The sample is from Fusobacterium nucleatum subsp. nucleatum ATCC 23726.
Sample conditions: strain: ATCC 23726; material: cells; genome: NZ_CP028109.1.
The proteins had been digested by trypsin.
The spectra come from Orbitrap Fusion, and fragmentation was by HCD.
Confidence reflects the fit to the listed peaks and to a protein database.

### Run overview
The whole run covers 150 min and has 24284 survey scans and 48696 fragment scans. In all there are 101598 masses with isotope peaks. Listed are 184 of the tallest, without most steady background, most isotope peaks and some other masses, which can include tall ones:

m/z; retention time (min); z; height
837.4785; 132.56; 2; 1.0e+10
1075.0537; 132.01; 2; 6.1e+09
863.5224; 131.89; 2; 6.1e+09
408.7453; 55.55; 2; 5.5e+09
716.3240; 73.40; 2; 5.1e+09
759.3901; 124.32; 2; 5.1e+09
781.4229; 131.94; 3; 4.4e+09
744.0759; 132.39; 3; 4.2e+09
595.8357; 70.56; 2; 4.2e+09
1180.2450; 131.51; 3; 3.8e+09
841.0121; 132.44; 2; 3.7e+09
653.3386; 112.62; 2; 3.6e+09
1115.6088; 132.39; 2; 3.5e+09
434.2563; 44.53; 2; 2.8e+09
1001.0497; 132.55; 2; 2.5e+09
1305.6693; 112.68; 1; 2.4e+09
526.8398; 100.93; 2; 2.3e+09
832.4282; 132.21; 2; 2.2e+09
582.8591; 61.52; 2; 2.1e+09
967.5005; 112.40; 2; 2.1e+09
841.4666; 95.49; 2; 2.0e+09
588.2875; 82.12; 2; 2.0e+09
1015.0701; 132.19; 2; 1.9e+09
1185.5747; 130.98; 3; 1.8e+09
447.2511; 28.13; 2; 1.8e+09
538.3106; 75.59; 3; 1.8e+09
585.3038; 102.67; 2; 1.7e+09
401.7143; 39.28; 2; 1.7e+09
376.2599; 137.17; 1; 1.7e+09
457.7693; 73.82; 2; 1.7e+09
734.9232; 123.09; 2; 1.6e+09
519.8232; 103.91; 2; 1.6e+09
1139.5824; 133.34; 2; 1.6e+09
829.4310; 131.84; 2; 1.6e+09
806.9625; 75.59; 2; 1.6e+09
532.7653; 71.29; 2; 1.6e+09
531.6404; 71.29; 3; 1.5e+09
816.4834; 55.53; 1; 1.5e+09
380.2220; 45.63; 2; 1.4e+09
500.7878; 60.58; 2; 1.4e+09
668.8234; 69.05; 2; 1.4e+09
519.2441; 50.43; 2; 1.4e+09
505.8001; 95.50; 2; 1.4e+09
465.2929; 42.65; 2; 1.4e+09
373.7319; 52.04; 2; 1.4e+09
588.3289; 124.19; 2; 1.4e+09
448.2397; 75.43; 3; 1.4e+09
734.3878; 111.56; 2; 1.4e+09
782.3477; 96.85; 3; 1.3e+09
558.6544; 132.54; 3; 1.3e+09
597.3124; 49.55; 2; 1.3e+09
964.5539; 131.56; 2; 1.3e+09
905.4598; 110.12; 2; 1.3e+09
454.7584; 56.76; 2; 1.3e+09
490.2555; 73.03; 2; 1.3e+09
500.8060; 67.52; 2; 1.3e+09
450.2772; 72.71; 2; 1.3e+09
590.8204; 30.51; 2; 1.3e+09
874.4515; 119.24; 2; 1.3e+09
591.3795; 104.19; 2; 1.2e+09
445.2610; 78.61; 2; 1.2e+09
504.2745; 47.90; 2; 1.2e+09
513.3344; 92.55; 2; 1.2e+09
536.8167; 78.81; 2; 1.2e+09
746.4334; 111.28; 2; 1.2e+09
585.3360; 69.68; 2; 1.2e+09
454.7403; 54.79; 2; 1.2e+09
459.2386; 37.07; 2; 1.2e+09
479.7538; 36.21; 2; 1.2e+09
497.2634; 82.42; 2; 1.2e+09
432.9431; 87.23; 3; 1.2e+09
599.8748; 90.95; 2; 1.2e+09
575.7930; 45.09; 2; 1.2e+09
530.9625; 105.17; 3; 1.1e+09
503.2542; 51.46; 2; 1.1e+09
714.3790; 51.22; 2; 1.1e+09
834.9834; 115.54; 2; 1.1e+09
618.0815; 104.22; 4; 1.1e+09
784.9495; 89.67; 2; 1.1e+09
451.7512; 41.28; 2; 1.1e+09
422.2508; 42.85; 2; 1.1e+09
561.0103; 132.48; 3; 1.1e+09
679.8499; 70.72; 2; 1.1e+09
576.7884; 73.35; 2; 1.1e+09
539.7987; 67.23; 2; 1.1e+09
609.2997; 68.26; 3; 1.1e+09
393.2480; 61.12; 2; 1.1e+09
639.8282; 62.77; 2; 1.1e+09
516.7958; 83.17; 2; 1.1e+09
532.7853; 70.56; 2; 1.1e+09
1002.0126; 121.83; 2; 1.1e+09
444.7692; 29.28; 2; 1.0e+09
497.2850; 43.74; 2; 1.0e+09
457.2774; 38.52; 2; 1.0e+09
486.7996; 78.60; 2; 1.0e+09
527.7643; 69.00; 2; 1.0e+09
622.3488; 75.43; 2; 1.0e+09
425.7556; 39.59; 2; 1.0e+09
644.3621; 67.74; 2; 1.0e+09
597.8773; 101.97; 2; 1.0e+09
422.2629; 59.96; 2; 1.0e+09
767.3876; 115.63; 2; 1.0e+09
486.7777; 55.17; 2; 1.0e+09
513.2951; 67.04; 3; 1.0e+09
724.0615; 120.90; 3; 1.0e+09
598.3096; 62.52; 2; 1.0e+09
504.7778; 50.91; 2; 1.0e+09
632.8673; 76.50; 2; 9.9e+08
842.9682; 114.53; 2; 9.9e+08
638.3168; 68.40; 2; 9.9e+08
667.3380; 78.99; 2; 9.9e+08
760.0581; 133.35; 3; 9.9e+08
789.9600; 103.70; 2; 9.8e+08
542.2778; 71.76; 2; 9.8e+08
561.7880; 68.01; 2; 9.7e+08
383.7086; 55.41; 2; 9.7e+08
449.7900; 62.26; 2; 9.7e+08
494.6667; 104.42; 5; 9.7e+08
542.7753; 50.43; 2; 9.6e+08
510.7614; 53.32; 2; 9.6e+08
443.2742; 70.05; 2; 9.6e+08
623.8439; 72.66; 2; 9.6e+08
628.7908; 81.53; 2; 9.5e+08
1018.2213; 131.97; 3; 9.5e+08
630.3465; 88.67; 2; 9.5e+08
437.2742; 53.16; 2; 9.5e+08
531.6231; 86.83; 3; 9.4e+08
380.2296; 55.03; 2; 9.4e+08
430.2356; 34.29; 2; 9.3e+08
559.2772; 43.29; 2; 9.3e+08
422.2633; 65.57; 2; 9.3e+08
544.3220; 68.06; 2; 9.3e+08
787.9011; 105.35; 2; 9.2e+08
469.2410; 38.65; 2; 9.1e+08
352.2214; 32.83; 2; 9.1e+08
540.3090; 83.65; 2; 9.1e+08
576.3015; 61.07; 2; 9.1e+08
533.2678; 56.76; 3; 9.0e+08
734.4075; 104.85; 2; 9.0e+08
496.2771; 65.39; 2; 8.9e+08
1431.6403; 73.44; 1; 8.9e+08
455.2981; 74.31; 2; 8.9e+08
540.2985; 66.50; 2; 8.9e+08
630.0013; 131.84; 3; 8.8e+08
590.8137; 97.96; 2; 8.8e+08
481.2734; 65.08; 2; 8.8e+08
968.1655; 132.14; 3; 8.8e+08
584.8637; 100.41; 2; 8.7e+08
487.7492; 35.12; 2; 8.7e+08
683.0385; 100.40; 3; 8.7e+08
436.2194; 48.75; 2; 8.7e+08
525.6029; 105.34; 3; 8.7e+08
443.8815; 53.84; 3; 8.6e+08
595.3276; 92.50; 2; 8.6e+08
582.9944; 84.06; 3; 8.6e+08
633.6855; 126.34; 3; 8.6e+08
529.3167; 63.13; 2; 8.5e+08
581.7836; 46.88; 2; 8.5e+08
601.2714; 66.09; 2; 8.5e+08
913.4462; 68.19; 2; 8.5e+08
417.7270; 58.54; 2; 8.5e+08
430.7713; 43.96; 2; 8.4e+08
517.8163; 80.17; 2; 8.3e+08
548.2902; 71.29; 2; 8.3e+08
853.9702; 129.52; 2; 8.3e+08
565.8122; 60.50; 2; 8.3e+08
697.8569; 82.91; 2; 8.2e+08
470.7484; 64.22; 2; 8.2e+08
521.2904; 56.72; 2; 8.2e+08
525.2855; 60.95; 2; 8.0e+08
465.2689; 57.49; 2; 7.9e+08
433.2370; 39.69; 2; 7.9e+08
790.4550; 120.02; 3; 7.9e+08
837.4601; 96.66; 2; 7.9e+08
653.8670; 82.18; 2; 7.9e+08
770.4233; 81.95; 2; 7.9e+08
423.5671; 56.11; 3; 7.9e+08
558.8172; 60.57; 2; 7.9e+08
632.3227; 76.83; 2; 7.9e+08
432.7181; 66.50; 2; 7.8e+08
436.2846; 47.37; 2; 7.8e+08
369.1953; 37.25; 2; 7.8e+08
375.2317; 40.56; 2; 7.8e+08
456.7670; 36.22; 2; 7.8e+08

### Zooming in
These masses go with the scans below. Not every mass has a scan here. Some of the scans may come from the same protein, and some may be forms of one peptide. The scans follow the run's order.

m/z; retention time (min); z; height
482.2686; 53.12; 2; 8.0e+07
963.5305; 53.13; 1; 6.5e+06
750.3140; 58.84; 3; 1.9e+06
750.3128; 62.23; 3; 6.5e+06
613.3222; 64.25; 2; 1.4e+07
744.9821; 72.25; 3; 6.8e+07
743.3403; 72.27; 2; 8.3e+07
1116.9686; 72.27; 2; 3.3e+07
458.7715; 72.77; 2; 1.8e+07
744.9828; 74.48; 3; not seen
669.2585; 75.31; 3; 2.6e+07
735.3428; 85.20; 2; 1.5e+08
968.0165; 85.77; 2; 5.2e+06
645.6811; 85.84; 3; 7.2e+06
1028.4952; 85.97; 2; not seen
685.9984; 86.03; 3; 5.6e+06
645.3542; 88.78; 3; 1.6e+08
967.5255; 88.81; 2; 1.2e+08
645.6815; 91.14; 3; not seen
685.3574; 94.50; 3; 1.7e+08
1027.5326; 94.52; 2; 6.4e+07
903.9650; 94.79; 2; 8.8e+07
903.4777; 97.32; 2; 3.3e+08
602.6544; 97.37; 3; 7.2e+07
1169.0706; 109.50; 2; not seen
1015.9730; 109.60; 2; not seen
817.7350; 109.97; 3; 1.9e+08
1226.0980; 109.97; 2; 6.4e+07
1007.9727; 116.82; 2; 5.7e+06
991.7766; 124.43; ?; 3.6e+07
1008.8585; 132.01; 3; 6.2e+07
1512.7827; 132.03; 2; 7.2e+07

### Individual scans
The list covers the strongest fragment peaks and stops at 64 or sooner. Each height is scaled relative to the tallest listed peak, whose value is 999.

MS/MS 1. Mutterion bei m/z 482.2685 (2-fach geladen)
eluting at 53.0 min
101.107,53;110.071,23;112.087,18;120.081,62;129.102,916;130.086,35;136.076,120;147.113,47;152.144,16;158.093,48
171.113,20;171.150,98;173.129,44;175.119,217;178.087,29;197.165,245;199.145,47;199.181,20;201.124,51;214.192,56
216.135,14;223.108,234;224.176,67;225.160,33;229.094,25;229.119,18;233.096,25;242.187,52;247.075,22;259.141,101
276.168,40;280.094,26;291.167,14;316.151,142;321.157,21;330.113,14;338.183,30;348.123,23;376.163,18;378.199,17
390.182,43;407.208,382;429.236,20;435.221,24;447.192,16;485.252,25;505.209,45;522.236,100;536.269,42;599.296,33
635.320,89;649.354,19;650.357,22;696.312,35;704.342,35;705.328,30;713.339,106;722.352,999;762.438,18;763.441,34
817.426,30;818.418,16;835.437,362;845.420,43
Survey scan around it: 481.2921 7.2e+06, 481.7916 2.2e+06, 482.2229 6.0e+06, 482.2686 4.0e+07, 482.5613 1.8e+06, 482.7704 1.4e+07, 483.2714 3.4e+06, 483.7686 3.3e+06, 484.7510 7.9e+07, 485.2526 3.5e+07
Ion assignments: 175.12 = y1, 276.17 = y2, 407.21 = y3, 522.24 = y4, 635.32 = y5, 722.35 = y6, 835.44 = y7, 242.19 = b2, 158.09 = y1-17, 259.14 = y2-17, 390.18 = y3-17, 505.21 = y4-17, 704.34 = y6-18, 705.33 = y6-17, 817.43 = y7-18, 818.42 = y7-17, 224.18 = b2-18, 225.16 = b2-17, 101.11 = a1, 214.19 = a2, 173.13 = int. IS-28, 201.12 = int. IS, 229.12 = int. LD, 233.10 = int. MT, 247.08 = int. DM, 316.15 = int. SLD, 330.11 = int. DMT-18, 348.12 = int. DMT, 429.24 = int. ISLD, 447.19 = int. SLDM, 112.09 = immonium R-17
Best hit: KISLDMTR
Est. probability: 0.99
Protein: Elongation factor G (fusA, Q8R602)

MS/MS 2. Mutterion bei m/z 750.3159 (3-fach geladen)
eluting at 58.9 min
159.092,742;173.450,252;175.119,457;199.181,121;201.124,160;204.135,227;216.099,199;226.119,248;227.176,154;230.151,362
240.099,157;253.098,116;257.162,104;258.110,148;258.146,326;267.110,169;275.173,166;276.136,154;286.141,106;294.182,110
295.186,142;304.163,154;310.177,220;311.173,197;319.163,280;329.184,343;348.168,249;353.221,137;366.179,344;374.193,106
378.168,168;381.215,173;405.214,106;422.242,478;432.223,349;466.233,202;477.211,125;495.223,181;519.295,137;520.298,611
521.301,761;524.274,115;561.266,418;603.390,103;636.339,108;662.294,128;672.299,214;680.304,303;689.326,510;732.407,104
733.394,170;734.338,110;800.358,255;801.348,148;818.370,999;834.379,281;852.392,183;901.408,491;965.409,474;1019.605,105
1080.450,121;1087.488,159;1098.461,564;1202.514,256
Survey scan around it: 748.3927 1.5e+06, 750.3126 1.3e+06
Ion assignments: 175.12 = y1, 304.16 = y2, 432.22 = y3, 561.27 = y4, 689.33 = y5, 818.37 = y6, 965.41 = y7, 366.18 = b3, 495.22 = b4, 680.30 = b6, 852.39 = b8, 1098.46 = b10, 672.30 = y5-17, 800.36 = y6-18, 801.35 = y6-17, 901.41 = y7-64, 1087.49 = y8-64, 1202.51 = y9-64, 348.17 = b3-18, 477.21 = b4-18, 662.29 = b6-18, 834.38 = b8-18, 1080.45 = b10-18, 201.12 = a2, 240.10 = int. EQ-18, 258.11 = int. EQ, 267.11 = int. HE, 159.09 = immonium W
Best hit: EVHEGQATMDWM[Oxidation]EQEQER
Est. probability: 0.99
Protein: Elongation factor G (fusA, Q8R602)

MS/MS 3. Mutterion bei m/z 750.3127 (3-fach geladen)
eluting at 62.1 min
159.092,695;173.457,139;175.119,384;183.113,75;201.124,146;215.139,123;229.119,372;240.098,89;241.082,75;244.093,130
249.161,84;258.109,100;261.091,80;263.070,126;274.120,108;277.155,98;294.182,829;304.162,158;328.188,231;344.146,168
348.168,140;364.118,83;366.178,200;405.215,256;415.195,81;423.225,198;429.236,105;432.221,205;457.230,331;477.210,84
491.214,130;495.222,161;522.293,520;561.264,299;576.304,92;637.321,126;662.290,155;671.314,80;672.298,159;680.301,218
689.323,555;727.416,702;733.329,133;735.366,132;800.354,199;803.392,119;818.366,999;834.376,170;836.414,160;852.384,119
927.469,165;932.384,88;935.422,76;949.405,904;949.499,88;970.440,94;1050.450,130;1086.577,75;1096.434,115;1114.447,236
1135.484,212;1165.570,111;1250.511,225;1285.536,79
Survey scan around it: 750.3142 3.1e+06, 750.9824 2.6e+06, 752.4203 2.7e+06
The same precursor as scan 2, but 3 min later. A modification may sit on another residue here, which would move the fragments between the two sites. Shared peaks include that scan's b6, b8, y1, y2, y3, y4, y5 and y6.
Ion assignments: 175.12 = y1, 304.16 = y2, 432.22 = y3, 561.26 = y4, 689.32 = y5, 818.37 = y6, 949.41 = y7, 1135.48 = y8, 1250.51 = y9, 229.12 = b2, 366.18 = b3, 495.22 = b4, 680.30 = b6, 852.38 = b8, 1114.45 = b10, 415.20 = y3-17, 671.31 = y5-18, 672.30 = y5-17, 800.35 = y6-18, 932.38 = y7-17, 348.17 = b3-18, 477.21 = b4-18, 662.29 = b6-18, 733.33 = b7-18, 834.38 = b8-18, 935.42 = b9-64, 491.21 = b9-18(2+), 1050.45 = b10-64, 1096.43 = b10-18, 201.12 = a2, 240.10 = int. EQ-18, 258.11 = int. EQ, 261.09 = int. ME, 263.07 = int. M[Oxidation]D, 364.12 = int. TM[Oxidation]D, 159.09 = immonium W
Best hit: EVHEGQATM[Oxidation]DWMEQEQER
Est. probability: 0.99
Protein: Elongation factor G (fusA, Q8R602)

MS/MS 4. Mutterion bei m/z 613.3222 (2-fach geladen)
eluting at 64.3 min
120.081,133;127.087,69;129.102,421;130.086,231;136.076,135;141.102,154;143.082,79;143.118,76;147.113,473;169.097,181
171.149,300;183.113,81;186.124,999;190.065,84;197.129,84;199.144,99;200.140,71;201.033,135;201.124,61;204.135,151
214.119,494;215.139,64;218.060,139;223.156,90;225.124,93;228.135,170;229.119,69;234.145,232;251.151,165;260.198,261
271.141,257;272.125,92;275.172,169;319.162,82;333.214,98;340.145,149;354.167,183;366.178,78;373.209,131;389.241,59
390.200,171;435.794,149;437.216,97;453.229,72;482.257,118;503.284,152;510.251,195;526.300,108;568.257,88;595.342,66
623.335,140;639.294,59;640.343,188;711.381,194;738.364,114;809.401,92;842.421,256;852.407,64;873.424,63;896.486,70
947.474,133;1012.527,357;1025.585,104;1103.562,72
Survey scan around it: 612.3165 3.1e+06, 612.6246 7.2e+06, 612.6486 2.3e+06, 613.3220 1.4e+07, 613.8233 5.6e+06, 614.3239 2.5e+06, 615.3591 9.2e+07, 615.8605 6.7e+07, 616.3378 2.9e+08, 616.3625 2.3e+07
Ion assignments: 147.11 = y1, 204.14 = y2, 275.17 = y3, 390.20 = y4, 503.28 = y5, 640.34 = y6, 711.38 = y7, 842.42 = y8, 1012.53 = y10, 214.12 = b2, 271.14 = b3, 129.10 = y1-18, 130.09 = y1-17, 186.12 = a2, 201.12 = int. ID-28, 223.16 = int. HI-28, 229.12 = int. ID, 251.15 = int. HI, 340.15 = int. MAH, 366.18 = int. HID, 437.22 = int. AHID, 453.23 = int. IMAH
Best hit: NVGIMAHIDAGK
Est. probability: 0.99
Protein: Elongation factor G (fusA, Q8R602)

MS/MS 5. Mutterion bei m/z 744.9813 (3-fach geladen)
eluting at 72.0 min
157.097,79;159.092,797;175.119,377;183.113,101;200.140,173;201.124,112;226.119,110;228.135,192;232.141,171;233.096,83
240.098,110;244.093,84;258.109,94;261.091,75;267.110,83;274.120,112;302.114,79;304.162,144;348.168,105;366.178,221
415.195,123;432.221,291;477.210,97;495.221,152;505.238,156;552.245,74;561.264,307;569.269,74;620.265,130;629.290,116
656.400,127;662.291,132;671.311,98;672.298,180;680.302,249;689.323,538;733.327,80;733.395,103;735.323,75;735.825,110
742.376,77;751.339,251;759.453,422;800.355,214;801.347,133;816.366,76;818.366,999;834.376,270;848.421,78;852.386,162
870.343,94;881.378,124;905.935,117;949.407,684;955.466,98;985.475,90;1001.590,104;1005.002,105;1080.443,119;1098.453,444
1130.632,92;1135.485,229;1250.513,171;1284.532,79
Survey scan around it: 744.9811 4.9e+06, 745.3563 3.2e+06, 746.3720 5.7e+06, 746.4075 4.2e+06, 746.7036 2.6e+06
Compared with scan 3, the neutral mass is about 15.99 Da lighter. Shared peaks include scan 3's y2, y3, y4, y5, y6, y7, y8 and y9. Shifted by that mass: scan 3's b10 to 1098.45.
Ion assignments: 175.12 = y1, 304.16 = y2, 432.22 = y3, 561.26 = y4, 689.32 = y5, 818.37 = y6, 949.41 = y7, 1135.49 = y8, 1250.51 = y9, 366.18 = b3, 495.22 = b4, 552.25 = b5, 680.30 = b6, 751.34 = b7, 852.39 = b8, 1098.45 = b10, 1284.53 = b11, 415.20 = y3-17, 671.31 = y5-18, 672.30 = y5-17, 800.36 = y6-18, 348.17 = b3-18, 477.21 = b4-18, 662.29 = b6-18, 733.33 = b7-18, 834.38 = b8-18, 1080.44 = b10-18, 201.12 = a2, 233.10 = int. TM, 240.10 = int. EQ-18, 258.11 = int. EQ, 261.09 = int. ME, 267.11 = int. HE, 274.12 = int. DW-28, 302.11 = int. DW, 159.09 = immonium W
Best hit: EVHEGQATMDWMEQEQER
Est. probability: 0.99
Protein: Elongation factor G (fusA, Q8R602)

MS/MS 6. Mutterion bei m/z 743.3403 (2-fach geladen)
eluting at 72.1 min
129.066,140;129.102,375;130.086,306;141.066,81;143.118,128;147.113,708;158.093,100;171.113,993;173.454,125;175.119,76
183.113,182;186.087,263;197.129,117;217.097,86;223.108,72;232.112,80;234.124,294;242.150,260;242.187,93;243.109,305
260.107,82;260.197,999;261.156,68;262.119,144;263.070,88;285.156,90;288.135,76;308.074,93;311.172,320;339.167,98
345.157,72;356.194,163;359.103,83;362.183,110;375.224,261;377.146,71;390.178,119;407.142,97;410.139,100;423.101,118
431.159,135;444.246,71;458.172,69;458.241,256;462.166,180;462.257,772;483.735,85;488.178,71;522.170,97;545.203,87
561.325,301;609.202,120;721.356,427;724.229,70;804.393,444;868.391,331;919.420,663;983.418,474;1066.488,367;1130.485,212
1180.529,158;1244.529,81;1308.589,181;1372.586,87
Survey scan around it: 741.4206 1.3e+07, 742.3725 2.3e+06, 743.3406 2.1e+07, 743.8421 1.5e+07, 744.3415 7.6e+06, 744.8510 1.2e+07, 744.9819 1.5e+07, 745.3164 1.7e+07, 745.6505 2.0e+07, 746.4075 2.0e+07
Ion assignments: 147.11 = y1, 260.20 = y2, 375.22 = y3, 462.26 = y4, 561.33 = y5, 721.36 = y6, 868.39 = y7, 983.42 = y8, 1130.49 = y9, 1244.53 = y10, 1372.59 = y12, 171.11 = b2, 242.15 = b3, 356.19 = b4, 129.10 = y1-18, 130.09 = y1-17, 242.19 = y2-18, 444.25 = y4-18, 804.39 = y7-64, 919.42 = y8-64, 1066.49 = y9-64, 1180.53 = y10-64, 1308.59 = y12-64, 339.17 = b4-17, 143.12 = a2, 129.07 = int. GA, 158.09 = int. AN-28, 186.09 = int. AN, 232.11 = int. C[Carbamidomethyl]V-28, 234.12 = int. NF-28, 243.11 = int. GAN, 260.11 = int. C[Carbamidomethyl]V, 262.12 = int. NF, 263.07 = int. DM[Oxidation], 308.07 = int. M[Oxidation]C[Carbamidomethyl], 377.15 = int. NFD, 390.18 = int. GANF, 407.14 = int. M[Oxidation]C[Carbamidomethyl]V, 410.14 = int. FDM[Oxidation], 423.10 = int. DM[Oxidation]C[Carbamidomethyl], 462.17 = int. C[Carbamidomethyl]VSD, 522.17 = int. DM[Oxidation]C[Carbamidomethyl]V
Best hit: IGANFDM[Oxidation]C[Carbamidomethyl]VSDIK
Est. probability: 0.99
Protein: Elongation factor G (fusA, Q8R602)

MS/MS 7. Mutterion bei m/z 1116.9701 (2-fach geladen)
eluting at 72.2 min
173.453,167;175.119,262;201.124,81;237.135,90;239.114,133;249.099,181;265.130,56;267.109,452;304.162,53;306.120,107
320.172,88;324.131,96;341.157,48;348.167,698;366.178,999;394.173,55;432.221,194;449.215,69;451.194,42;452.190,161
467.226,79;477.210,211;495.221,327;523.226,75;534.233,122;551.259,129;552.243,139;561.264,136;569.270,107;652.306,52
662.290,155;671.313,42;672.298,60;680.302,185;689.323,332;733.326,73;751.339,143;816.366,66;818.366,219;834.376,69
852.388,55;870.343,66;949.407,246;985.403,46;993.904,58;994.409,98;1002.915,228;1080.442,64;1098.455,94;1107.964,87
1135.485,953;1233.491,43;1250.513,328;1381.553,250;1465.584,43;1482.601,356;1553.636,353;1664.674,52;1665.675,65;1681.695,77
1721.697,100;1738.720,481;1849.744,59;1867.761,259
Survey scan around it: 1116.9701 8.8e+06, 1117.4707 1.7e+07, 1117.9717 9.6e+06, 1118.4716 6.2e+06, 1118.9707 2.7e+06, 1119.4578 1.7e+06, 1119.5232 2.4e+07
Same neutral mass as scan 5, in a different charge state and at about the same time. Recurring here: that scan's y2, y3, y4, y5, y6, y7, y8 and y9.
Ion assignments: 175.12 = y1, 304.16 = y2, 432.22 = y3, 561.26 = y4, 689.32 = y5, 818.37 = y6, 949.41 = y7, 1135.49 = y8, 1250.51 = y9, 1381.55 = y10, 1482.60 = y11, 1553.64 = y12, 1681.70 = y13, 1738.72 = y14, 1867.76 = y15, 1002.92 = y16(2+), 366.18 = b3, 495.22 = b4, 552.24 = b5, 680.30 = b6, 751.34 = b7, 852.39 = b8, 1098.46 = b10, 671.31 = y5-18, 672.30 = y5-17, 1233.49 = y9-17, 1465.58 = y11-17, 1664.67 = y13-17, 1721.70 = y14-17, 1849.74 = y15-18, 993.90 = y16-18(2+), 994.41 = y16-17(2+), 348.17 = b3-18, 477.21 = b4-18, 534.23 = b5-18, 662.29 = b6-18, 733.33 = b7-18, 834.38 = b8-18, 1080.44 = b10-18, 201.12 = a2, 467.23 = a4, 652.31 = a6, 1107.96 = p-18(2+), 237.14 = int. VH, 239.11 = int. HE-28, 249.10 = int. HE-18, 267.11 = int. HE, 306.12 = int. HEG-18, 324.13 = int. HEG, 452.19 = int. HEGQ, 1665.68 = y13-17 iso1
Best hit: EVHEGQATMDWMEQEQER
Est. probability: 0.99
Protein: Elongation factor G (fusA, Q8R602)

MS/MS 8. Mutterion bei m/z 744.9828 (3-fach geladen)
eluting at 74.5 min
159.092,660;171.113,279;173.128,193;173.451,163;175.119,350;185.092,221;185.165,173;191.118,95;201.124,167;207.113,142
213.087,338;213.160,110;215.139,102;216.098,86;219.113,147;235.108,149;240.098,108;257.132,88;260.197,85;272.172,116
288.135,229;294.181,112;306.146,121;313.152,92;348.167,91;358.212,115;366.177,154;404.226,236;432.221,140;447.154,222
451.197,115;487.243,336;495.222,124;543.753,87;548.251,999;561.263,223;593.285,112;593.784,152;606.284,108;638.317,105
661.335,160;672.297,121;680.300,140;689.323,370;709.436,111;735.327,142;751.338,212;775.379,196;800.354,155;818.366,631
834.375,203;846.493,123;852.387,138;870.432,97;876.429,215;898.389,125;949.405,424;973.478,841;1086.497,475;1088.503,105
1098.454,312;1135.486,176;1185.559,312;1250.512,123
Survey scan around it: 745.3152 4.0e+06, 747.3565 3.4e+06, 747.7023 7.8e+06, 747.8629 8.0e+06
Same neutral mass as scan 7, at another charge, but 2 min later. Recurring here: scan 7's y1, y3, y4, y5, y6, y7, y8 and y9.
Ion assignments: 175.12 = y1, 432.22 = y3, 561.26 = y4, 689.32 = y5, 818.37 = y6, 949.41 = y7, 1135.49 = y8, 1250.51 = y9, 366.18 = b3, 495.22 = b4, 680.30 = b6, 751.34 = b7, 852.39 = b8, 1098.45 = b10, 672.30 = y5-17, 800.35 = y6-18, 348.17 = b3-18, 834.38 = b8-18, 201.12 = a2, 159.09 = immonium W
Best hit: EVHEGQATMDWMEQEQER
Est. probability: 0.99
Protein: Elongation factor G (fusA, Q8R602)

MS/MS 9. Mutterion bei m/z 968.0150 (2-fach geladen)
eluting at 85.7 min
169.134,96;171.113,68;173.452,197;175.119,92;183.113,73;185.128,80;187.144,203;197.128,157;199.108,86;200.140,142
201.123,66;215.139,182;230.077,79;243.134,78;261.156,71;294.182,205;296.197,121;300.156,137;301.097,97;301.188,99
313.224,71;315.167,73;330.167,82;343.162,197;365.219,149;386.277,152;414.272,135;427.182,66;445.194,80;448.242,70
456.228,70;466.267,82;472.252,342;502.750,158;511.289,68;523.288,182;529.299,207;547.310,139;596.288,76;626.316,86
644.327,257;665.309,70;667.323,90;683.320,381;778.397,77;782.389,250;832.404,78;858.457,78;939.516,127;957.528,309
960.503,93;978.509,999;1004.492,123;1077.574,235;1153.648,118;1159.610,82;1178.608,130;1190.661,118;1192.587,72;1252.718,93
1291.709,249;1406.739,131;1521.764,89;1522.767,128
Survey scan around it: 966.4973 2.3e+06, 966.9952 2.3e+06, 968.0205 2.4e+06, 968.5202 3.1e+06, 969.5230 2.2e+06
Ion assignments: 294.18 = y2, 365.22 = y3, 466.27 = y4, 523.29 = y5, 683.32 = y6, 782.39 = y7, 978.51 = y9, 1077.57 = y10, 1190.66 = y11, 1291.71 = y12, 1406.74 = y13, 1521.76 = y14, 200.14 = b2, 301.19 = b3, 414.27 = b4, 529.30 = b5, 644.33 = b6, 858.46 = b8, 957.53 = b9, 1153.65 = b11, 1252.72 = b12, 665.31 = y6-18, 960.50 = y9-18, 183.11 = b2-17, 511.29 = b5-18, 626.32 = b6-18, 939.52 = b9-18, 386.28 = a4, 169.13 = int. VP-28, 187.14 = int. TI-28, 197.13 = int. VP, 215.14 = int. TI, 296.20 = int. VPV, 330.17 = int. TID, 445.19 = int. TIDN[Deamidated], 456.23 = int. PVVC[Carbamidomethyl], 1522.77 = y14 iso1
Best hit: KATIDN[Deamidated]TIVPVVC[Carbamidomethyl]GTAFK
Est. probability: 0.99
Protein: Elongation factor G (fusA, Q8R602)

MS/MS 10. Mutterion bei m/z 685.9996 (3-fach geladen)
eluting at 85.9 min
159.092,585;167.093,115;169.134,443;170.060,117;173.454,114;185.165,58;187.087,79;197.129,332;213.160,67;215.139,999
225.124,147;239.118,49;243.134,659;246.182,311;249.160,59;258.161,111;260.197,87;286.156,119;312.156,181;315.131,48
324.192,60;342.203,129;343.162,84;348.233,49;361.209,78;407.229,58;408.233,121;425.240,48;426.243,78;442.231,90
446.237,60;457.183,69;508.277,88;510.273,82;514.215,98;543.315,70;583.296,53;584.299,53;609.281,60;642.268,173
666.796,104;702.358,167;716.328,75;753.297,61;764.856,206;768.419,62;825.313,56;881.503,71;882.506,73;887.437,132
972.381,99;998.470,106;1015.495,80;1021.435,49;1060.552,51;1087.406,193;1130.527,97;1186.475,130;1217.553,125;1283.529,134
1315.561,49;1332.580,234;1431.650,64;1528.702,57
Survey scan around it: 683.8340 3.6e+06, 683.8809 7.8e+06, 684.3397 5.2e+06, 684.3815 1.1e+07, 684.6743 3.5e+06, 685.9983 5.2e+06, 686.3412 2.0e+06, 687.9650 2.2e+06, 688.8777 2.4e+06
Ion assignments: 246.18 = y2, 361.21 = y3, 508.28 = y4, 702.36 = y5, 887.44 = y7, 1015.50 = y8, 1130.53 = y9, 1217.55 = y10, 609.28 = y10(2+), 1332.58 = y11, 666.80 = y11(2+), 1431.65 = y12, 716.33 = y12(2+), 1528.70 = y13, 764.86 = y13(2+), 243.13 = b2, 342.20 = b3, 998.47 = y8-17, 1315.56 = y11-17, 225.12 = b2-18, 324.19 = b3-18, 510.27 = b4-18, 215.14 = a2, 169.13 = int. PV-28, 185.17 = int. IV-28, 197.13 = int. PV, 213.16 = int. IV, 258.16 = int. VW-28, 286.16 = int. VW, 312.16 = int. PVD, 457.18 = int. H[Carbamidomethyl]FD, 514.22 = int. PVDSD, 159.09 = immonium W
Best hit: EIVWPVDSDQGQH[Carbamidomethyl]FDVK
Est. probability: 0.90
Protein: Elongation factor G (fusA, Q8R602)

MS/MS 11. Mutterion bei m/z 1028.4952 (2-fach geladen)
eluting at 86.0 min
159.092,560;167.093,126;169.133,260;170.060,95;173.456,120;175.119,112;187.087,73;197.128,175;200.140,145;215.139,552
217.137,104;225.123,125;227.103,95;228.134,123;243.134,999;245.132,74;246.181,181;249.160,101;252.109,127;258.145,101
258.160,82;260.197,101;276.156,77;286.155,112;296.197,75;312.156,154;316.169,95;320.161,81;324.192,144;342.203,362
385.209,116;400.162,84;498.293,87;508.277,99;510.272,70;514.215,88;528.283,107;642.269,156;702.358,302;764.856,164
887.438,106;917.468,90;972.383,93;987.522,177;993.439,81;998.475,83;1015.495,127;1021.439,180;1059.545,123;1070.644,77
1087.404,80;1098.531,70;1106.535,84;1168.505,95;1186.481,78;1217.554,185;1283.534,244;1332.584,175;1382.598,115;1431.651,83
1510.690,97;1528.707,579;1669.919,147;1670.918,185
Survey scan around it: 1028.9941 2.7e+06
Same neutral mass as scan 10, in a different charge state and at about the same time. The peaks in common include that scan's y5, y7, y8, y10, y11, y12, y13 and y13(2+).
Ion assignments: 246.18 = y2, 508.28 = y4, 702.36 = y5, 887.44 = y7, 1015.50 = y8, 1217.55 = y10, 1332.58 = y11, 1431.65 = y12, 1528.71 = y13, 764.86 = y13(2+), 243.13 = b2, 342.20 = b3, 528.28 = b4, 998.48 = y8-17, 1510.69 = y13-18, 225.12 = b2-18, 324.19 = b3-18, 510.27 = b4-18, 215.14 = a2, 169.13 = int. PV-28, 197.13 = int. PV, 258.16 = int. VW-28, 286.16 = int. VW, 312.16 = int. PVD, 514.22 = int. PVDSD, 642.27 = int. PVDSDQ, 159.09 = immonium W
Best hit: EIVWPVDSDQGQH[Carbamidomethyl]FDVK
Est. probability: 0.90
Protein: Elongation factor G (fusA, Q8R602)

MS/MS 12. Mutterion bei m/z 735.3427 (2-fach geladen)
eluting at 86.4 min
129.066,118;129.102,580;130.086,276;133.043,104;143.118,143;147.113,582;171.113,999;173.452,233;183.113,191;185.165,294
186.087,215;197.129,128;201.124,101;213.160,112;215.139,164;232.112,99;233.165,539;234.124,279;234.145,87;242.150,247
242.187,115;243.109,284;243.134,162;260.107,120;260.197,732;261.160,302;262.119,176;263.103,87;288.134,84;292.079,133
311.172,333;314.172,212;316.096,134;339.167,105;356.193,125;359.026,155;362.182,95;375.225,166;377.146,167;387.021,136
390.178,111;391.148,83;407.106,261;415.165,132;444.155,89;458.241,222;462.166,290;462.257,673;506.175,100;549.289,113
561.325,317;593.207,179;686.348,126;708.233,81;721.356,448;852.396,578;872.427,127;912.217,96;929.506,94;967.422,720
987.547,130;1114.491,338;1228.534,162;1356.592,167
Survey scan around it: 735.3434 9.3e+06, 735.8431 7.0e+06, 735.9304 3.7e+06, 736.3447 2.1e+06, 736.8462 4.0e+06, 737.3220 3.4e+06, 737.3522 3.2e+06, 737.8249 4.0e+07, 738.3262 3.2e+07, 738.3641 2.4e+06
Against scan 6, this peptide measures about 16.00 Da lighter. Shared peaks include that scan's b3, b4, y1, y2, y3, y4, y5 and y6. Shifted by that mass: that scan's y7 to 852.40, y8 to 967.42, y9 to 1114.49, y10 to 1228.53, y12 to 1356.59.
Ion assignments: 147.11 = y1, 260.20 = y2, 375.23 = y3, 462.26 = y4, 561.33 = y5, 721.36 = y6, 852.40 = y7, 967.42 = y8, 1114.49 = y9, 1228.53 = y10, 1356.59 = y12, 171.11 = b2, 242.15 = b3, 356.19 = b4, 129.10 = y1-18, 130.09 = y1-17, 242.19 = y2-18, 339.17 = b4-17, 143.12 = a2, 129.07 = int. GA, 186.09 = int. AN, 232.11 = int. C[Carbamidomethyl]V-28, 234.12 = int. NF-28, 243.11 = int. GAN, 260.11 = int. C[Carbamidomethyl]V, 262.12 = int. NF, 263.10 = int. FD, 292.08 = int. MC[Carbamidomethyl], 377.15 = int. NFD, 390.18 = int. GANF, 391.15 = int. MC[Carbamidomethyl]V, 407.11 = int. DMC[Carbamidomethyl], 462.17 = int. C[Carbamidomethyl]VSD, 506.18 = int. DMC[Carbamidomethyl]V, 133.04 = immonium C(cam)
Best hit: IGANFDMC[Carbamidomethyl]VSDIK
Est. probability: 0.99
Protein: Elongation factor G (fusA, Q8R602)

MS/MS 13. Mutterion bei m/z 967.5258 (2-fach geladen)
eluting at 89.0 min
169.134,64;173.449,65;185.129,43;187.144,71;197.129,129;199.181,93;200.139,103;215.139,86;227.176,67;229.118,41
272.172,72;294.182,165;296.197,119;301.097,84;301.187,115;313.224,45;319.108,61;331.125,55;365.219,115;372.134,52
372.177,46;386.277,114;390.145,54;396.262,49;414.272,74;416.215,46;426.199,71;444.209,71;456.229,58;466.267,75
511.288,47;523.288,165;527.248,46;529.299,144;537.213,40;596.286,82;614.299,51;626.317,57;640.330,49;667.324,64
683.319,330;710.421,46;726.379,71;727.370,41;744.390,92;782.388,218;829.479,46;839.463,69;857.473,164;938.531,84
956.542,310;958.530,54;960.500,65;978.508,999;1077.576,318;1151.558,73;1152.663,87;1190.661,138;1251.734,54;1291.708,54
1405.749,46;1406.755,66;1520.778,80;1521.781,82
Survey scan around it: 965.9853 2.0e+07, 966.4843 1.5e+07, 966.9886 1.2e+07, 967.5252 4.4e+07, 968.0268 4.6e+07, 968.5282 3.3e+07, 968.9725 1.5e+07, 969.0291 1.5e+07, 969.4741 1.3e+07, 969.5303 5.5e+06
Compared with scan 9, this peptide measures about 0.98 Da lighter. Recurring here: that scan's y4, y5, y6, y7, y9, y10, y11 and y12. Shifted by that mass: that scan's b8 to 857.47, b9 to 956.54, b11 to 1152.66, b12 to 1251.73, y13 to 1405.75.
Ion assignments: 294.18 = y2, 365.22 = y3, 466.27 = y4, 523.29 = y5, 683.32 = y6, 782.39 = y7, 978.51 = y9, 1077.58 = y10, 1190.66 = y11, 1291.71 = y12, 1405.75 = y13, 1520.78 = y14, 200.14 = b2, 301.19 = b3, 414.27 = b4, 529.30 = b5, 744.39 = b7, 857.47 = b8, 956.54 = b9, 1152.66 = b11, 1251.73 = b12, 960.50 = y9-18, 396.26 = b4-18, 511.29 = b5-18, 626.32 = b6-17, 726.38 = b7-18, 839.46 = b8-18, 938.53 = b9-18, 386.28 = a4, 829.48 = a8, 169.13 = int. VP-28, 187.14 = int. TI-28, 197.13 = int. VP, 215.14 = int. TI, 229.12 = int. ID, 296.20 = int. VPV, 301.10 = int. C[Carbamidomethyl]GT-18, 319.11 = int. C[Carbamidomethyl]GT, 331.13 = int. DNT, 390.15 = int. C[Carbamidomethyl]GTA, 444.21 = int. TIDN, 456.23 = int. PVVC[Carbamidomethyl], 614.30 = int. PVVC[Carbamidomethyl]GT, 1406.76 = y13 iso1, 1521.78 = y14 iso1
Best hit: KATIDNTIVPVVC[Carbamidomethyl]GTAFK
Est. probability: 0.99
Protein: Elongation factor G (fusA, Q8R602)

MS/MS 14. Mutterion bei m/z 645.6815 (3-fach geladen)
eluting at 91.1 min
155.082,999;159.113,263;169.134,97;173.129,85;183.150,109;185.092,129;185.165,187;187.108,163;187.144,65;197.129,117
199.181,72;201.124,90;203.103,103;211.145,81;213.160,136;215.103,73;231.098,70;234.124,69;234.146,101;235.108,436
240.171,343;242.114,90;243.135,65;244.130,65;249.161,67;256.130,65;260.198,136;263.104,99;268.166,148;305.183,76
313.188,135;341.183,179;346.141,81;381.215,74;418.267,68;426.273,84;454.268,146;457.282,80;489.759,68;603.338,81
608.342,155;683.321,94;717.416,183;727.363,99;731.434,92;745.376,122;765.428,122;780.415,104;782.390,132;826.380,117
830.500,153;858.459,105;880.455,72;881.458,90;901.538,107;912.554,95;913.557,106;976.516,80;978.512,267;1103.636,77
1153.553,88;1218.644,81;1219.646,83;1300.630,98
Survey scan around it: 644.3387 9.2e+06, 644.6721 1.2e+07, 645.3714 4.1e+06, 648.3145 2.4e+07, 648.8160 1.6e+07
The same neutral mass as scan 9, at another charge, but 5 min later. Shared peaks include scan 9's b8, y6, y7 and y9.
Ion assignments: 683.32 = y6, 782.39 = y7, 881.46 = y8, 978.51 = y9, 489.76 = y9(2+), 745.38 = b7, 858.46 = b8, 727.36 = b7-18
Best hit: KATIDN[Deamidated]TIVPVVC[Carbamidomethyl]GTAFK
Est. probability: 0.55
Close rivals: other (0.45)
Protein: Elongation factor G (fusA, Q8R602), if the peptide is right

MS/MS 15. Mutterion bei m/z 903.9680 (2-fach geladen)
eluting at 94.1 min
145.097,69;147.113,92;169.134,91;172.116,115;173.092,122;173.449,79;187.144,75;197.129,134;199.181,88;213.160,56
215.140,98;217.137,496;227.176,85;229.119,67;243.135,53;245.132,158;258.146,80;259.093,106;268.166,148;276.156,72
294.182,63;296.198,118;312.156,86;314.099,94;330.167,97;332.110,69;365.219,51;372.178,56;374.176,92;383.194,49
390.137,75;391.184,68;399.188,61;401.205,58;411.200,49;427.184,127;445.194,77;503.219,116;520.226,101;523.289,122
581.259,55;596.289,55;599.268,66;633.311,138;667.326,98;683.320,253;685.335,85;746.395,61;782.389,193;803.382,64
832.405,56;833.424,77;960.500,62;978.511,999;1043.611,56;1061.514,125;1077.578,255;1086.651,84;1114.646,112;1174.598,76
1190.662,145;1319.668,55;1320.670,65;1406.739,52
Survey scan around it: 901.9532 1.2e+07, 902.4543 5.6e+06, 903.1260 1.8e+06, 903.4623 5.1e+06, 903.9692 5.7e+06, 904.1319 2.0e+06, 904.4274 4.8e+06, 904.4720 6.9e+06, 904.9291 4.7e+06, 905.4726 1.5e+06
Relative to scan 9, this peptide measures about 128.09 Da lighter. Shared peaks include that scan's y3, y5, y6, y7, y9, y10, y11 and y13. Shifted by that mass: that scan's b3 to 173.09 (b2 here), b5 to 401.21 (b4 here).
Ion assignments: 147.11 = y1, 294.18 = y2, 365.22 = y3, 523.29 = y5, 683.32 = y6, 782.39 = y7, 978.51 = y9, 1077.58 = y10, 1190.66 = y11, 1406.74 = y13, 173.09 = b2, 401.21 = b4, 960.50 = y9-18, 268.17 = b3-18, 383.19 = b4-18, 599.27 = b6-18, 145.10 = a2, 296.20 = int. VPV, 312.16 = int. TID-18, 314.10 = int. DN[Deamidated]T-18, 330.17 = int. TID, 332.11 = int. DN[Deamidated]T, 445.19 = int. TIDN[Deamidated]
Best hit: ATIDN[Deamidated]TIVPVVC[Carbamidomethyl]GTAFK
Est. probability: 0.98
Protein: Elongation factor G (fusA, Q8R602)

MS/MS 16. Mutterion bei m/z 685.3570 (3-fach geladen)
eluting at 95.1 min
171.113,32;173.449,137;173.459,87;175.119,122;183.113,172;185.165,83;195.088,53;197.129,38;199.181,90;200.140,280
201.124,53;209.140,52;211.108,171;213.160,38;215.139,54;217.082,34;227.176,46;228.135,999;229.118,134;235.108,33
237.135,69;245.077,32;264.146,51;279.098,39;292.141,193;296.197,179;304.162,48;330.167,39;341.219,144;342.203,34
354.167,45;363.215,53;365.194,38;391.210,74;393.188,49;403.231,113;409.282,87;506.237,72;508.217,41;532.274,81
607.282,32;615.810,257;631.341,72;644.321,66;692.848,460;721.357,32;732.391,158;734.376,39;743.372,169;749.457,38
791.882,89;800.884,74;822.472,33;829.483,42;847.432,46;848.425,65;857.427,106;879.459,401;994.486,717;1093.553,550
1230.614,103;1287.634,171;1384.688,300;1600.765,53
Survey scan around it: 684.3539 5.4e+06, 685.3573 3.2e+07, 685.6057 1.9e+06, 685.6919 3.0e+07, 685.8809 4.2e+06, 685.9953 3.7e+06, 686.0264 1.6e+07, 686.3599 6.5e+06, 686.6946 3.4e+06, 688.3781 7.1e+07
Ion assignments: 175.12 = y1, 304.16 = y2, 403.23 = y3, 532.27 = y4, 631.34 = y5, 732.39 = y6, 879.46 = y7, 994.49 = y8, 1093.55 = y9, 1230.61 = y10, 615.81 = y10(2+), 1287.63 = y11, 644.32 = y11(2+), 1384.69 = y12, 692.85 = y12(2+), 743.37 = y13(2+), 1600.77 = y14, 800.88 = y14(2+), 857.43 = y15(2+), 228.14 = b2, 341.22 = b3, 791.88 = y14-18(2+), 848.43 = y15-18(2+), 211.11 = b2-17, 200.14 = a2, 183.11 = int. TV-18, 195.09 = int. GH, 199.18 = int. II-28, 201.12 = int. TV, 209.14 = int. HV-28, 217.08 = int. DT, 227.18 = int. II, 229.12 = int. ID, 237.14 = int. HV, 292.14 = int. PGH, 330.17 = int. IDT, 342.20 = int. IID, 391.21 = int. PGHV, 393.19 = int. TPGH, 506.24 = int. PGHVD
Best hit: INIIDTPGHVDFTVEVER
Est. probability: 0.99
Protein: Elongation factor G (fusA, Q8R602)

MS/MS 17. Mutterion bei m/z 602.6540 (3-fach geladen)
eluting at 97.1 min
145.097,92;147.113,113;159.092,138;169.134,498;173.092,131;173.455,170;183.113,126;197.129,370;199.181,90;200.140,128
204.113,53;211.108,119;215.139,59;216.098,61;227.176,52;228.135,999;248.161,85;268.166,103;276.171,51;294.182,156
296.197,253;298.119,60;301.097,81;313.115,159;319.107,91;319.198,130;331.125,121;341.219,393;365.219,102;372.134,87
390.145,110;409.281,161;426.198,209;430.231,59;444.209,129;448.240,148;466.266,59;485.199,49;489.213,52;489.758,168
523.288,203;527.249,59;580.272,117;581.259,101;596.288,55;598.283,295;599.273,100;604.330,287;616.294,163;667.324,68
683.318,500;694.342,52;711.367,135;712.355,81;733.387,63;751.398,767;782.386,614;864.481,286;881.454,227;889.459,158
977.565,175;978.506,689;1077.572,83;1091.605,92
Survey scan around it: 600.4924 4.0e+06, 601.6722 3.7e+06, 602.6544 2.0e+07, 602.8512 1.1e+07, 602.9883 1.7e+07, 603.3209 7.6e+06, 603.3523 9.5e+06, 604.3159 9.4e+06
Relative to scan 15, the neutral mass is about 0.98 Da lighter. Recurring here: that scan's y1, y2, y3, y5, y6, y7, y9 and y10.
Ion assignments: 147.11 = y1, 294.18 = y2, 365.22 = y3, 183.11 = y3(2+), 466.27 = y4, 523.29 = y5, 683.32 = y6, 782.39 = y7, 881.45 = y8, 978.51 = y9, 489.76 = y9(2+), 1077.57 = y10, 173.09 = b2, 616.29 = b6, 276.17 = y2-18, 268.17 = b3-18, 598.28 = b6-18, 599.27 = b6-17, 711.37 = b7-18, 712.36 = b7-17, 145.10 = a2, 296.20 = int. VPV, 301.10 = int. C[Carbamidomethyl]GT-18, 313.12 = int. DNT-18, 319.11 = int. C[Carbamidomethyl]GT, 331.13 = int. DNT, 390.15 = int. C[Carbamidomethyl]GTA, 409.28 = int. IVPV, 444.21 = int. TIDN
Best hit: ATIDNTIVPVVC[Carbamidomethyl]GTAFK
Est. probability: 0.99
Protein: Elongation factor G (fusA, Q8R602)
Probably mixed in: INLIFGVEATK, charge 2, m/z 602.85; its peaks: 228.14 = b2, 248.16 = y2, 319.20 = y3, 341.22 = b3, 448.24 = y4, 604.33 = y6, 751.40 = y7, 864.48 = y8, 977.57 = y9, 1091.61 = y10

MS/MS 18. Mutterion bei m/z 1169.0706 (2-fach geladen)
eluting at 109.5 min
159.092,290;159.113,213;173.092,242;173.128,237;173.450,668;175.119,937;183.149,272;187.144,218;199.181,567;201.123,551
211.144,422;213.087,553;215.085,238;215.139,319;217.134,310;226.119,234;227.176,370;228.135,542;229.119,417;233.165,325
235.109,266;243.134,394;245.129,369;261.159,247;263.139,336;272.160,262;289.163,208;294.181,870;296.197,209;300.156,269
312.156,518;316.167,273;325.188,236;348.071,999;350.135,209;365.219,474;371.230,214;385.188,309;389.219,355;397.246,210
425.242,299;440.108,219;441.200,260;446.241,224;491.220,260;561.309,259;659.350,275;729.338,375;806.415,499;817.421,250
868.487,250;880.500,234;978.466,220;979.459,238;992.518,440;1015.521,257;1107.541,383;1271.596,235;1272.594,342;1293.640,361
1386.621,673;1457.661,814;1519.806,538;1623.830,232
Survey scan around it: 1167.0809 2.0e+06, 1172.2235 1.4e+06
Ion assignments: 294.18 = y2, 365.22 = y3, 880.50 = y8, 213.09 = b2, 312.16 = b3, 425.24 = b4, 1271.60 = b11, 1386.62 = b12, 1457.66 = b13, 729.34 = b13(2+), 978.47 = b18-17(2+), 397.25 = a4, 272.16 = int. ASL, 316.17 = int. APF, 1272.59 = b11 iso1
Best hit: PDVLIDREMSDDAPFASLAFK
Est. probability: 0.90
Protein: a variant or close relative of Elongation factor G (fusA, Q8R602)

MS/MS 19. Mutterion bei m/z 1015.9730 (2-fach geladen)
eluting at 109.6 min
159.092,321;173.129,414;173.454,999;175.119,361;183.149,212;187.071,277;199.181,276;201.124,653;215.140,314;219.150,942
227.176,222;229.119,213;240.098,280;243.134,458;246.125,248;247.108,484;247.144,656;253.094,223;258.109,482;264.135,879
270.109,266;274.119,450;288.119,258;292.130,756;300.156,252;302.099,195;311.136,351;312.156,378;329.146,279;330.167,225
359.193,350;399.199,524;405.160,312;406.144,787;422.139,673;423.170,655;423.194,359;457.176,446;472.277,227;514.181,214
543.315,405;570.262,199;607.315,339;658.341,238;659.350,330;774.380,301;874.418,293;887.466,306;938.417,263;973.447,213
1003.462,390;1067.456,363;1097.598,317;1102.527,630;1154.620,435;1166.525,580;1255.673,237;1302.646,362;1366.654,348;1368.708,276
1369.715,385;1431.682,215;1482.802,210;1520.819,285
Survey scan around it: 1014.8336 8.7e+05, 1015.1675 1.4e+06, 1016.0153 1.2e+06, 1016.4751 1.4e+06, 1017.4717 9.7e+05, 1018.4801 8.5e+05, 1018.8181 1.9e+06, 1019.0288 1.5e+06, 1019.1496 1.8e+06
Ion assignments: 423.19 = y3, 607.32 = y5, 938.42 = y8, 1067.46 = y9, 1166.53 = y10, 1366.65 = y12, 292.13 = b2, 423.17 = b3, 359.19 = y3-64, 472.28 = y4-64, 543.32 = y5-64, 658.34 = y6-64, 874.42 = y8-64, 1003.46 = y9-64, 1102.53 = y10-64, 1302.65 = y12-64, 1431.68 = y13-64, 274.12 = b2-18, 405.16 = b3-18, 406.14 = b3-17, 264.14 = a2, 300.16 = int. DAL, 302.10 = int. DDA, 312.16 = int. LES-18, 330.17 = int. LES
Best hit: QYMLESIVETDDALM[Oxidation]EK
Est. probability: 0.99
Protein: Elongation factor G (fusA, Q8R602)

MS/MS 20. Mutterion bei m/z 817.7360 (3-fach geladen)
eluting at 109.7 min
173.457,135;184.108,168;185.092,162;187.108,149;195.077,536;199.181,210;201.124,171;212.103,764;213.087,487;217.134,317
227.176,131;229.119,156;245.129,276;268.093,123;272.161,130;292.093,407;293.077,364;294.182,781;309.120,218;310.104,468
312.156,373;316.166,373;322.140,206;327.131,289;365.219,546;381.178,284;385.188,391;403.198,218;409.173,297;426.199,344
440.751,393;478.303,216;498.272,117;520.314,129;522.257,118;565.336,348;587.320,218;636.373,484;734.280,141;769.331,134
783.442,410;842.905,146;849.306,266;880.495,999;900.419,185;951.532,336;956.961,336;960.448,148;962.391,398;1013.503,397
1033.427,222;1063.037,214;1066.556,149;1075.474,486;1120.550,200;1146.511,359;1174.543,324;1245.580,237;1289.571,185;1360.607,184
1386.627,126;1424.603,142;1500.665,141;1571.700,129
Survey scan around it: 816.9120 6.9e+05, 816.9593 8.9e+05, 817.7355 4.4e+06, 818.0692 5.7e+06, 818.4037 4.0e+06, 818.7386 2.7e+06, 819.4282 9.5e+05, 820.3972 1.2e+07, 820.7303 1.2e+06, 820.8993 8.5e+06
Relative to scan 18, the neutral mass is about 114.06 Da heavier. Recurring here: scan 18's y2, y3 and y8. Shifted by that mass: scan 18's b12 to 1500.67 (b13 here), b13 to 1571.70 (b14 here).
Ion assignments: 294.18 = y2, 365.22 = y3, 478.30 = y4, 565.34 = y5, 636.37 = y6, 783.44 = y7, 880.50 = y8, 440.75 = y8(2+), 951.53 = y9, 1066.56 = y10, 842.91 = y15(2+), 900.42 = y16(2+), 956.96 = y17(2+), 1013.50 = y18(2+), 1063.04 = y19(2+), 1120.55 = y20(2+), 212.10 = b2, 327.13 = b3, 426.20 = b4, 1500.67 = b13, 1571.70 = b14, 195.08 = b2-17, 309.12 = b3-18, 310.10 = b3-17, 409.17 = b4-17, 522.26 = b5-17, 184.11 = a2, 185.09 = int. PD-28, 199.18 = int. LI-28, 201.12 = int. SL, 213.09 = int. PD, 217.13 = int. PF-28, 227.18 = int. LI, 229.12 = int. ID, 245.13 = int. PF, 272.16 = int. ASL, 312.16 = int. PDV, 316.17 = int. APF, 403.20 = int. PFAS, 587.32 = int. PFASLA
Best hit: NPDVLIDREMSDDAPFASLAFK
Est. probability: 0.99
Protein: a variant or close relative of Elongation factor G (fusA, Q8R602)

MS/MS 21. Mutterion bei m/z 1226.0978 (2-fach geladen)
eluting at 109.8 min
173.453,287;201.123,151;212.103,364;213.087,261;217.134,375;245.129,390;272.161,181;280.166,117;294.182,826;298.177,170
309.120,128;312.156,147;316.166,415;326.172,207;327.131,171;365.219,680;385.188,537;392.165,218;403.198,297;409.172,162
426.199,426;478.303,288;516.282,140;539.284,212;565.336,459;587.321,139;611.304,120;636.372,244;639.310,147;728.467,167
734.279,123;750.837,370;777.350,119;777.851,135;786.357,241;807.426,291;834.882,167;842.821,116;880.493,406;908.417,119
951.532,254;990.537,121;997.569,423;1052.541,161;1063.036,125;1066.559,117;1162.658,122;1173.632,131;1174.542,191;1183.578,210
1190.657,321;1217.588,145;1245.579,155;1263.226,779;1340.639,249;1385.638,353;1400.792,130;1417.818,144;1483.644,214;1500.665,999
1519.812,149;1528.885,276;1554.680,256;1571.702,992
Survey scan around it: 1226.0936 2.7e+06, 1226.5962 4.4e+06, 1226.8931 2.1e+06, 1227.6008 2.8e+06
Same neutral mass as scan 20, in a different charge state and at about the same time. Shared peaks include that scan's y3, y4, y5, y6, y8, y9, y10 and y19(2+).
Ion assignments: 294.18 = y2, 365.22 = y3, 478.30 = y4, 565.34 = y5, 636.37 = y6, 880.49 = y8, 951.53 = y9, 1066.56 = y10, 1063.04 = y19(2+), 212.10 = b2, 327.13 = b3, 426.20 = b4, 539.28 = b5, 1052.54 = b9, 1183.58 = b10, 1385.64 = b12, 1500.67 = b13, 750.84 = b13(2+), 1571.70 = b14, 786.36 = b14(2+), 834.88 = b15(2+), 908.42 = b16(2+), 309.12 = b3-18, 409.17 = b4-17, 1483.64 = b13-17, 1554.68 = b14-17, 777.35 = b14-18(2+), 1217.59 = p-17(2+), 201.12 = int. SL, 213.09 = int. PD, 217.13 = int. PF-28, 245.13 = int. PF, 272.16 = int. ASL, 312.16 = int. PDV, 316.17 = int. APF, 403.20 = int. PFAS, 516.28 = int. PFASL, 587.32 = int. PFASLA, 777.85 = b14-18(2+) iso1
Best hit: NPDVLIDREMSDDAPFASLAFK
Est. probability: 0.99
Protein: a variant or close relative of Elongation factor G (fusA, Q8R602)

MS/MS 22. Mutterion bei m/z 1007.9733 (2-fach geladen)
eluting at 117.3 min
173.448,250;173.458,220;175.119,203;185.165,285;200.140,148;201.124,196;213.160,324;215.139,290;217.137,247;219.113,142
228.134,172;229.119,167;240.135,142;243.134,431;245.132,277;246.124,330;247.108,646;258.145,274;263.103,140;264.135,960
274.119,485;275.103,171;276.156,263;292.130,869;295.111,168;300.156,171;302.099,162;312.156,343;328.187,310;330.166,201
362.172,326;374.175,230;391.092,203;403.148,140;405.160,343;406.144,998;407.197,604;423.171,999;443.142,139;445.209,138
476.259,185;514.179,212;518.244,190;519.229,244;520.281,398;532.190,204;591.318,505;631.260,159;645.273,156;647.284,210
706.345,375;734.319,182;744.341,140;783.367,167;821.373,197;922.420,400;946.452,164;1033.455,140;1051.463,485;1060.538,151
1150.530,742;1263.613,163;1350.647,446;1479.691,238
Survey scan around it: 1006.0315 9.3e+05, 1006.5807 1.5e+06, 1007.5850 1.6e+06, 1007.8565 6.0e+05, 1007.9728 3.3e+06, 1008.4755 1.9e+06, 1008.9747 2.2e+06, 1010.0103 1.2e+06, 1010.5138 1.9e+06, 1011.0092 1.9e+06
Relative to scan 19, the neutral mass is about 16.00 Da lighter. Recurring here: scan 19's b2 and b3. Moved by the same mass: scan 19's y3 to 407.20, y5 to 591.32, y8 to 922.42, y9 to 1051.46, y10 to 1150.53.
Ion assignments: 276.16 = y2, 407.20 = y3, 520.28 = y4, 591.32 = y5, 706.35 = y6, 821.37 = y7, 922.42 = y8, 1051.46 = y9, 1150.53 = y10, 1263.61 = y11, 1350.65 = y12, 1479.69 = y13, 292.13 = b2, 423.17 = b3, 258.15 = y2-18, 1033.46 = y9-18, 274.12 = b2-18, 275.10 = b2-17, 405.16 = b3-18, 406.14 = b3-17, 518.24 = b4-18, 519.23 = b4-17, 647.28 = b5-18, 734.32 = b6-18, 264.14 = a2, 185.17 = int. IV-28, 201.12 = int. SI, 213.16 = int. IV, 215.14 = int. LE-28, 217.14 = int. ML-28, 229.12 = int. VE, 243.13 = int. LE, 245.13 = int. ML, 295.11 = int. YM, 300.16 = int. DAL, 302.10 = int. DDA, 312.16 = int. LES-18, 330.17 = int. LES, 374.18 = int. MLE, 403.15 = int. TDDA, 445.21 = int. ALME
Best hit: QYMLESIVETDDALMEK
Est. probability: 0.99
Protein: Elongation factor G (fusA, Q8R602)

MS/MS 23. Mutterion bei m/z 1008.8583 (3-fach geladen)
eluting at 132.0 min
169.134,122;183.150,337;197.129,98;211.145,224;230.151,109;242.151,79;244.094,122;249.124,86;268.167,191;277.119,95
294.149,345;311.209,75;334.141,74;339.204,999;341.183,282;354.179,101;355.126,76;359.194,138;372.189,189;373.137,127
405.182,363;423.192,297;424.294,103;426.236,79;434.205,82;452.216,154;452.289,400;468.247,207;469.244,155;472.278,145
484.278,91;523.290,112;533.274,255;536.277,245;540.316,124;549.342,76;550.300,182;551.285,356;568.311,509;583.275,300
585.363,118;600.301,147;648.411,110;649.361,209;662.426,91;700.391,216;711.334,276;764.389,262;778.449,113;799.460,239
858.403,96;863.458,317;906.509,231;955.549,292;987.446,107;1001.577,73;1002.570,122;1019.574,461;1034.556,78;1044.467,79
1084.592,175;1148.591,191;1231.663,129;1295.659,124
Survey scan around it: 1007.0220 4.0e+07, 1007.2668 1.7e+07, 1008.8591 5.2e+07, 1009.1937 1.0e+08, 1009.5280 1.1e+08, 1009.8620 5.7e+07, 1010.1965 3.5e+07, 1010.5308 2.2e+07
Ion assignments: 294.15 = y2, 423.19 = y3, 536.28 = y4, 649.36 = y5, 764.39 = y6, 863.46 = y7, 1148.59 = y10, 1295.66 = y11, 372.19 = b4, 469.24 = b5, 568.31 = b6, 778.45 = b8, 906.51 = b9, 277.12 = y2-17, 359.19 = y3-64, 405.18 = y3-18, 472.28 = y4-64, 585.36 = y5-64, 700.39 = y6-64, 799.46 = y7-64, 955.55 = y9-64, 1084.59 = y10-64, 1231.66 = y11-64, 354.18 = b4-18, 452.22 = b5-17, 550.30 = b6-18, 551.29 = b6-17, 1001.58 = b10-18, 1002.57 = b10-17, 230.15 = a3, 540.32 = a6, 169.13 = int. PV-28, 183.15 = int. PI-28, 197.13 = int. PV, 211.15 = int. PI, 242.15 = int. IQ, 244.09 = int. DQ, 268.17 = int. PIG, 334.14 = int. FEG, 339.20 = int. PIQ, 355.13 = int. EDQ-18, 373.14 = int. EDQ, 452.29 = int. PIQI, 468.25 = int. PIGAE, 549.34 = int. PIQIP, 583.28 = int. PIGAED, 648.41 = int. PVPIQI, 662.43 = int. PIQIPI
Best hit: LGSNPVPIQIPIGAEDQFEGVVDLIEM[Oxidation]K
Est. probability: 0.99
Protein: Elongation factor G (fusA, Q8R602)

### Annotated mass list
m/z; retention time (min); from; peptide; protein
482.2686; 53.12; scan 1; KISLDMTR; fusA
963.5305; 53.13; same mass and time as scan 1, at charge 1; KISLDMTR; fusA
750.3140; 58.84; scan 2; EVHEGQATMDWM[Oxidation]EQEQER; fusA
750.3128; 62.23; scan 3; EVHEGQATM[Oxidation]DWMEQEQER; fusA
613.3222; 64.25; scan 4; NVGIMAHIDAGK; fusA
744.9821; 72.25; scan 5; EVHEGQATMDWMEQEQER; fusA
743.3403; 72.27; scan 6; IGANFDM[Oxidation]C[Carbamidomethyl]VSDIK; fusA
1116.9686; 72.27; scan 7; EVHEGQATMDWMEQEQER; fusA
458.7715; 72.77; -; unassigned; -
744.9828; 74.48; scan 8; EVHEGQATMDWMEQEQER; fusA
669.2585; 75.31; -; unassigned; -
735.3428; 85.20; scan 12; IGANFDMC[Carbamidomethyl]VSDIK; fusA
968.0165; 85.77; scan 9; KATIDN[Deamidated]TIVPVVC[Carbamidomethyl]GTAFK; fusA
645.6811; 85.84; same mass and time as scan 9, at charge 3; KATIDN[Deamidated]TIVPVVC[Carbamidomethyl]GTAFK; fusA
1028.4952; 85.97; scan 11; EIVWPVDSDQGQH[Carbamidomethyl]FDVK; fusA
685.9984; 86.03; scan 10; EIVWPVDSDQGQH[Carbamidomethyl]FDVK; fusA
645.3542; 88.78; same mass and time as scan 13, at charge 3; KATIDNTIVPVVC[Carbamidomethyl]GTAFK; fusA
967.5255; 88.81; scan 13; KATIDNTIVPVVC[Carbamidomethyl]GTAFK; fusA
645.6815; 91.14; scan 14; KATIDN[Deamidated]TIVPVVC[Carbamidomethyl]GTAFK (uncertain); fusA, if the peptide is right
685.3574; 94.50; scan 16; INIIDTPGHVDFTVEVER; fusA
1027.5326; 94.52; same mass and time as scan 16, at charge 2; INIIDTPGHVDFTVEVER; fusA
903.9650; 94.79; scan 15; ATIDN[Deamidated]TIVPVVC[Carbamidomethyl]GTAFK; fusA
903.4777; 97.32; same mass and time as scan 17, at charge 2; ATIDNTIVPVVC[Carbamidomethyl]GTAFK; fusA
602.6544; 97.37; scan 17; ATIDNTIVPVVC[Carbamidomethyl]GTAFK; fusA
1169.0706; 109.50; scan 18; PDVLIDREMSDDAPFASLAFK; a variant or close relative of fusA
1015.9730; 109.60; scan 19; QYMLESIVETDDALM[Oxidation]EK; fusA
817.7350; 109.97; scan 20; NPDVLIDREMSDDAPFASLAFK; a variant or close relative of fusA
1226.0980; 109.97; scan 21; NPDVLIDREMSDDAPFASLAFK; a variant or close relative of fusA
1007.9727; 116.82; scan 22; QYMLESIVETDDALMEK; fusA
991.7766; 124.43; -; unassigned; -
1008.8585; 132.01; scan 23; LGSNPVPIQIPIGAEDQFEGVVDLIEM[Oxidation]K; fusA
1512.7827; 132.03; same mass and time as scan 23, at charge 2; LGSNPVPIQIPIGAEDQFEGVVDLIEM[Oxidation]K; fusA

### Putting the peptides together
- Scans 1, 2, 3, 4, 5, 6, 7, 8, 9, 10, 11, 12, 13, 15, 16, 17, 18, 19, 20, 21, 22 and 23: 12 peptides of Elongation factor G (fusA, Q8R602) or of its close relatives. Scan 14 may belong here too.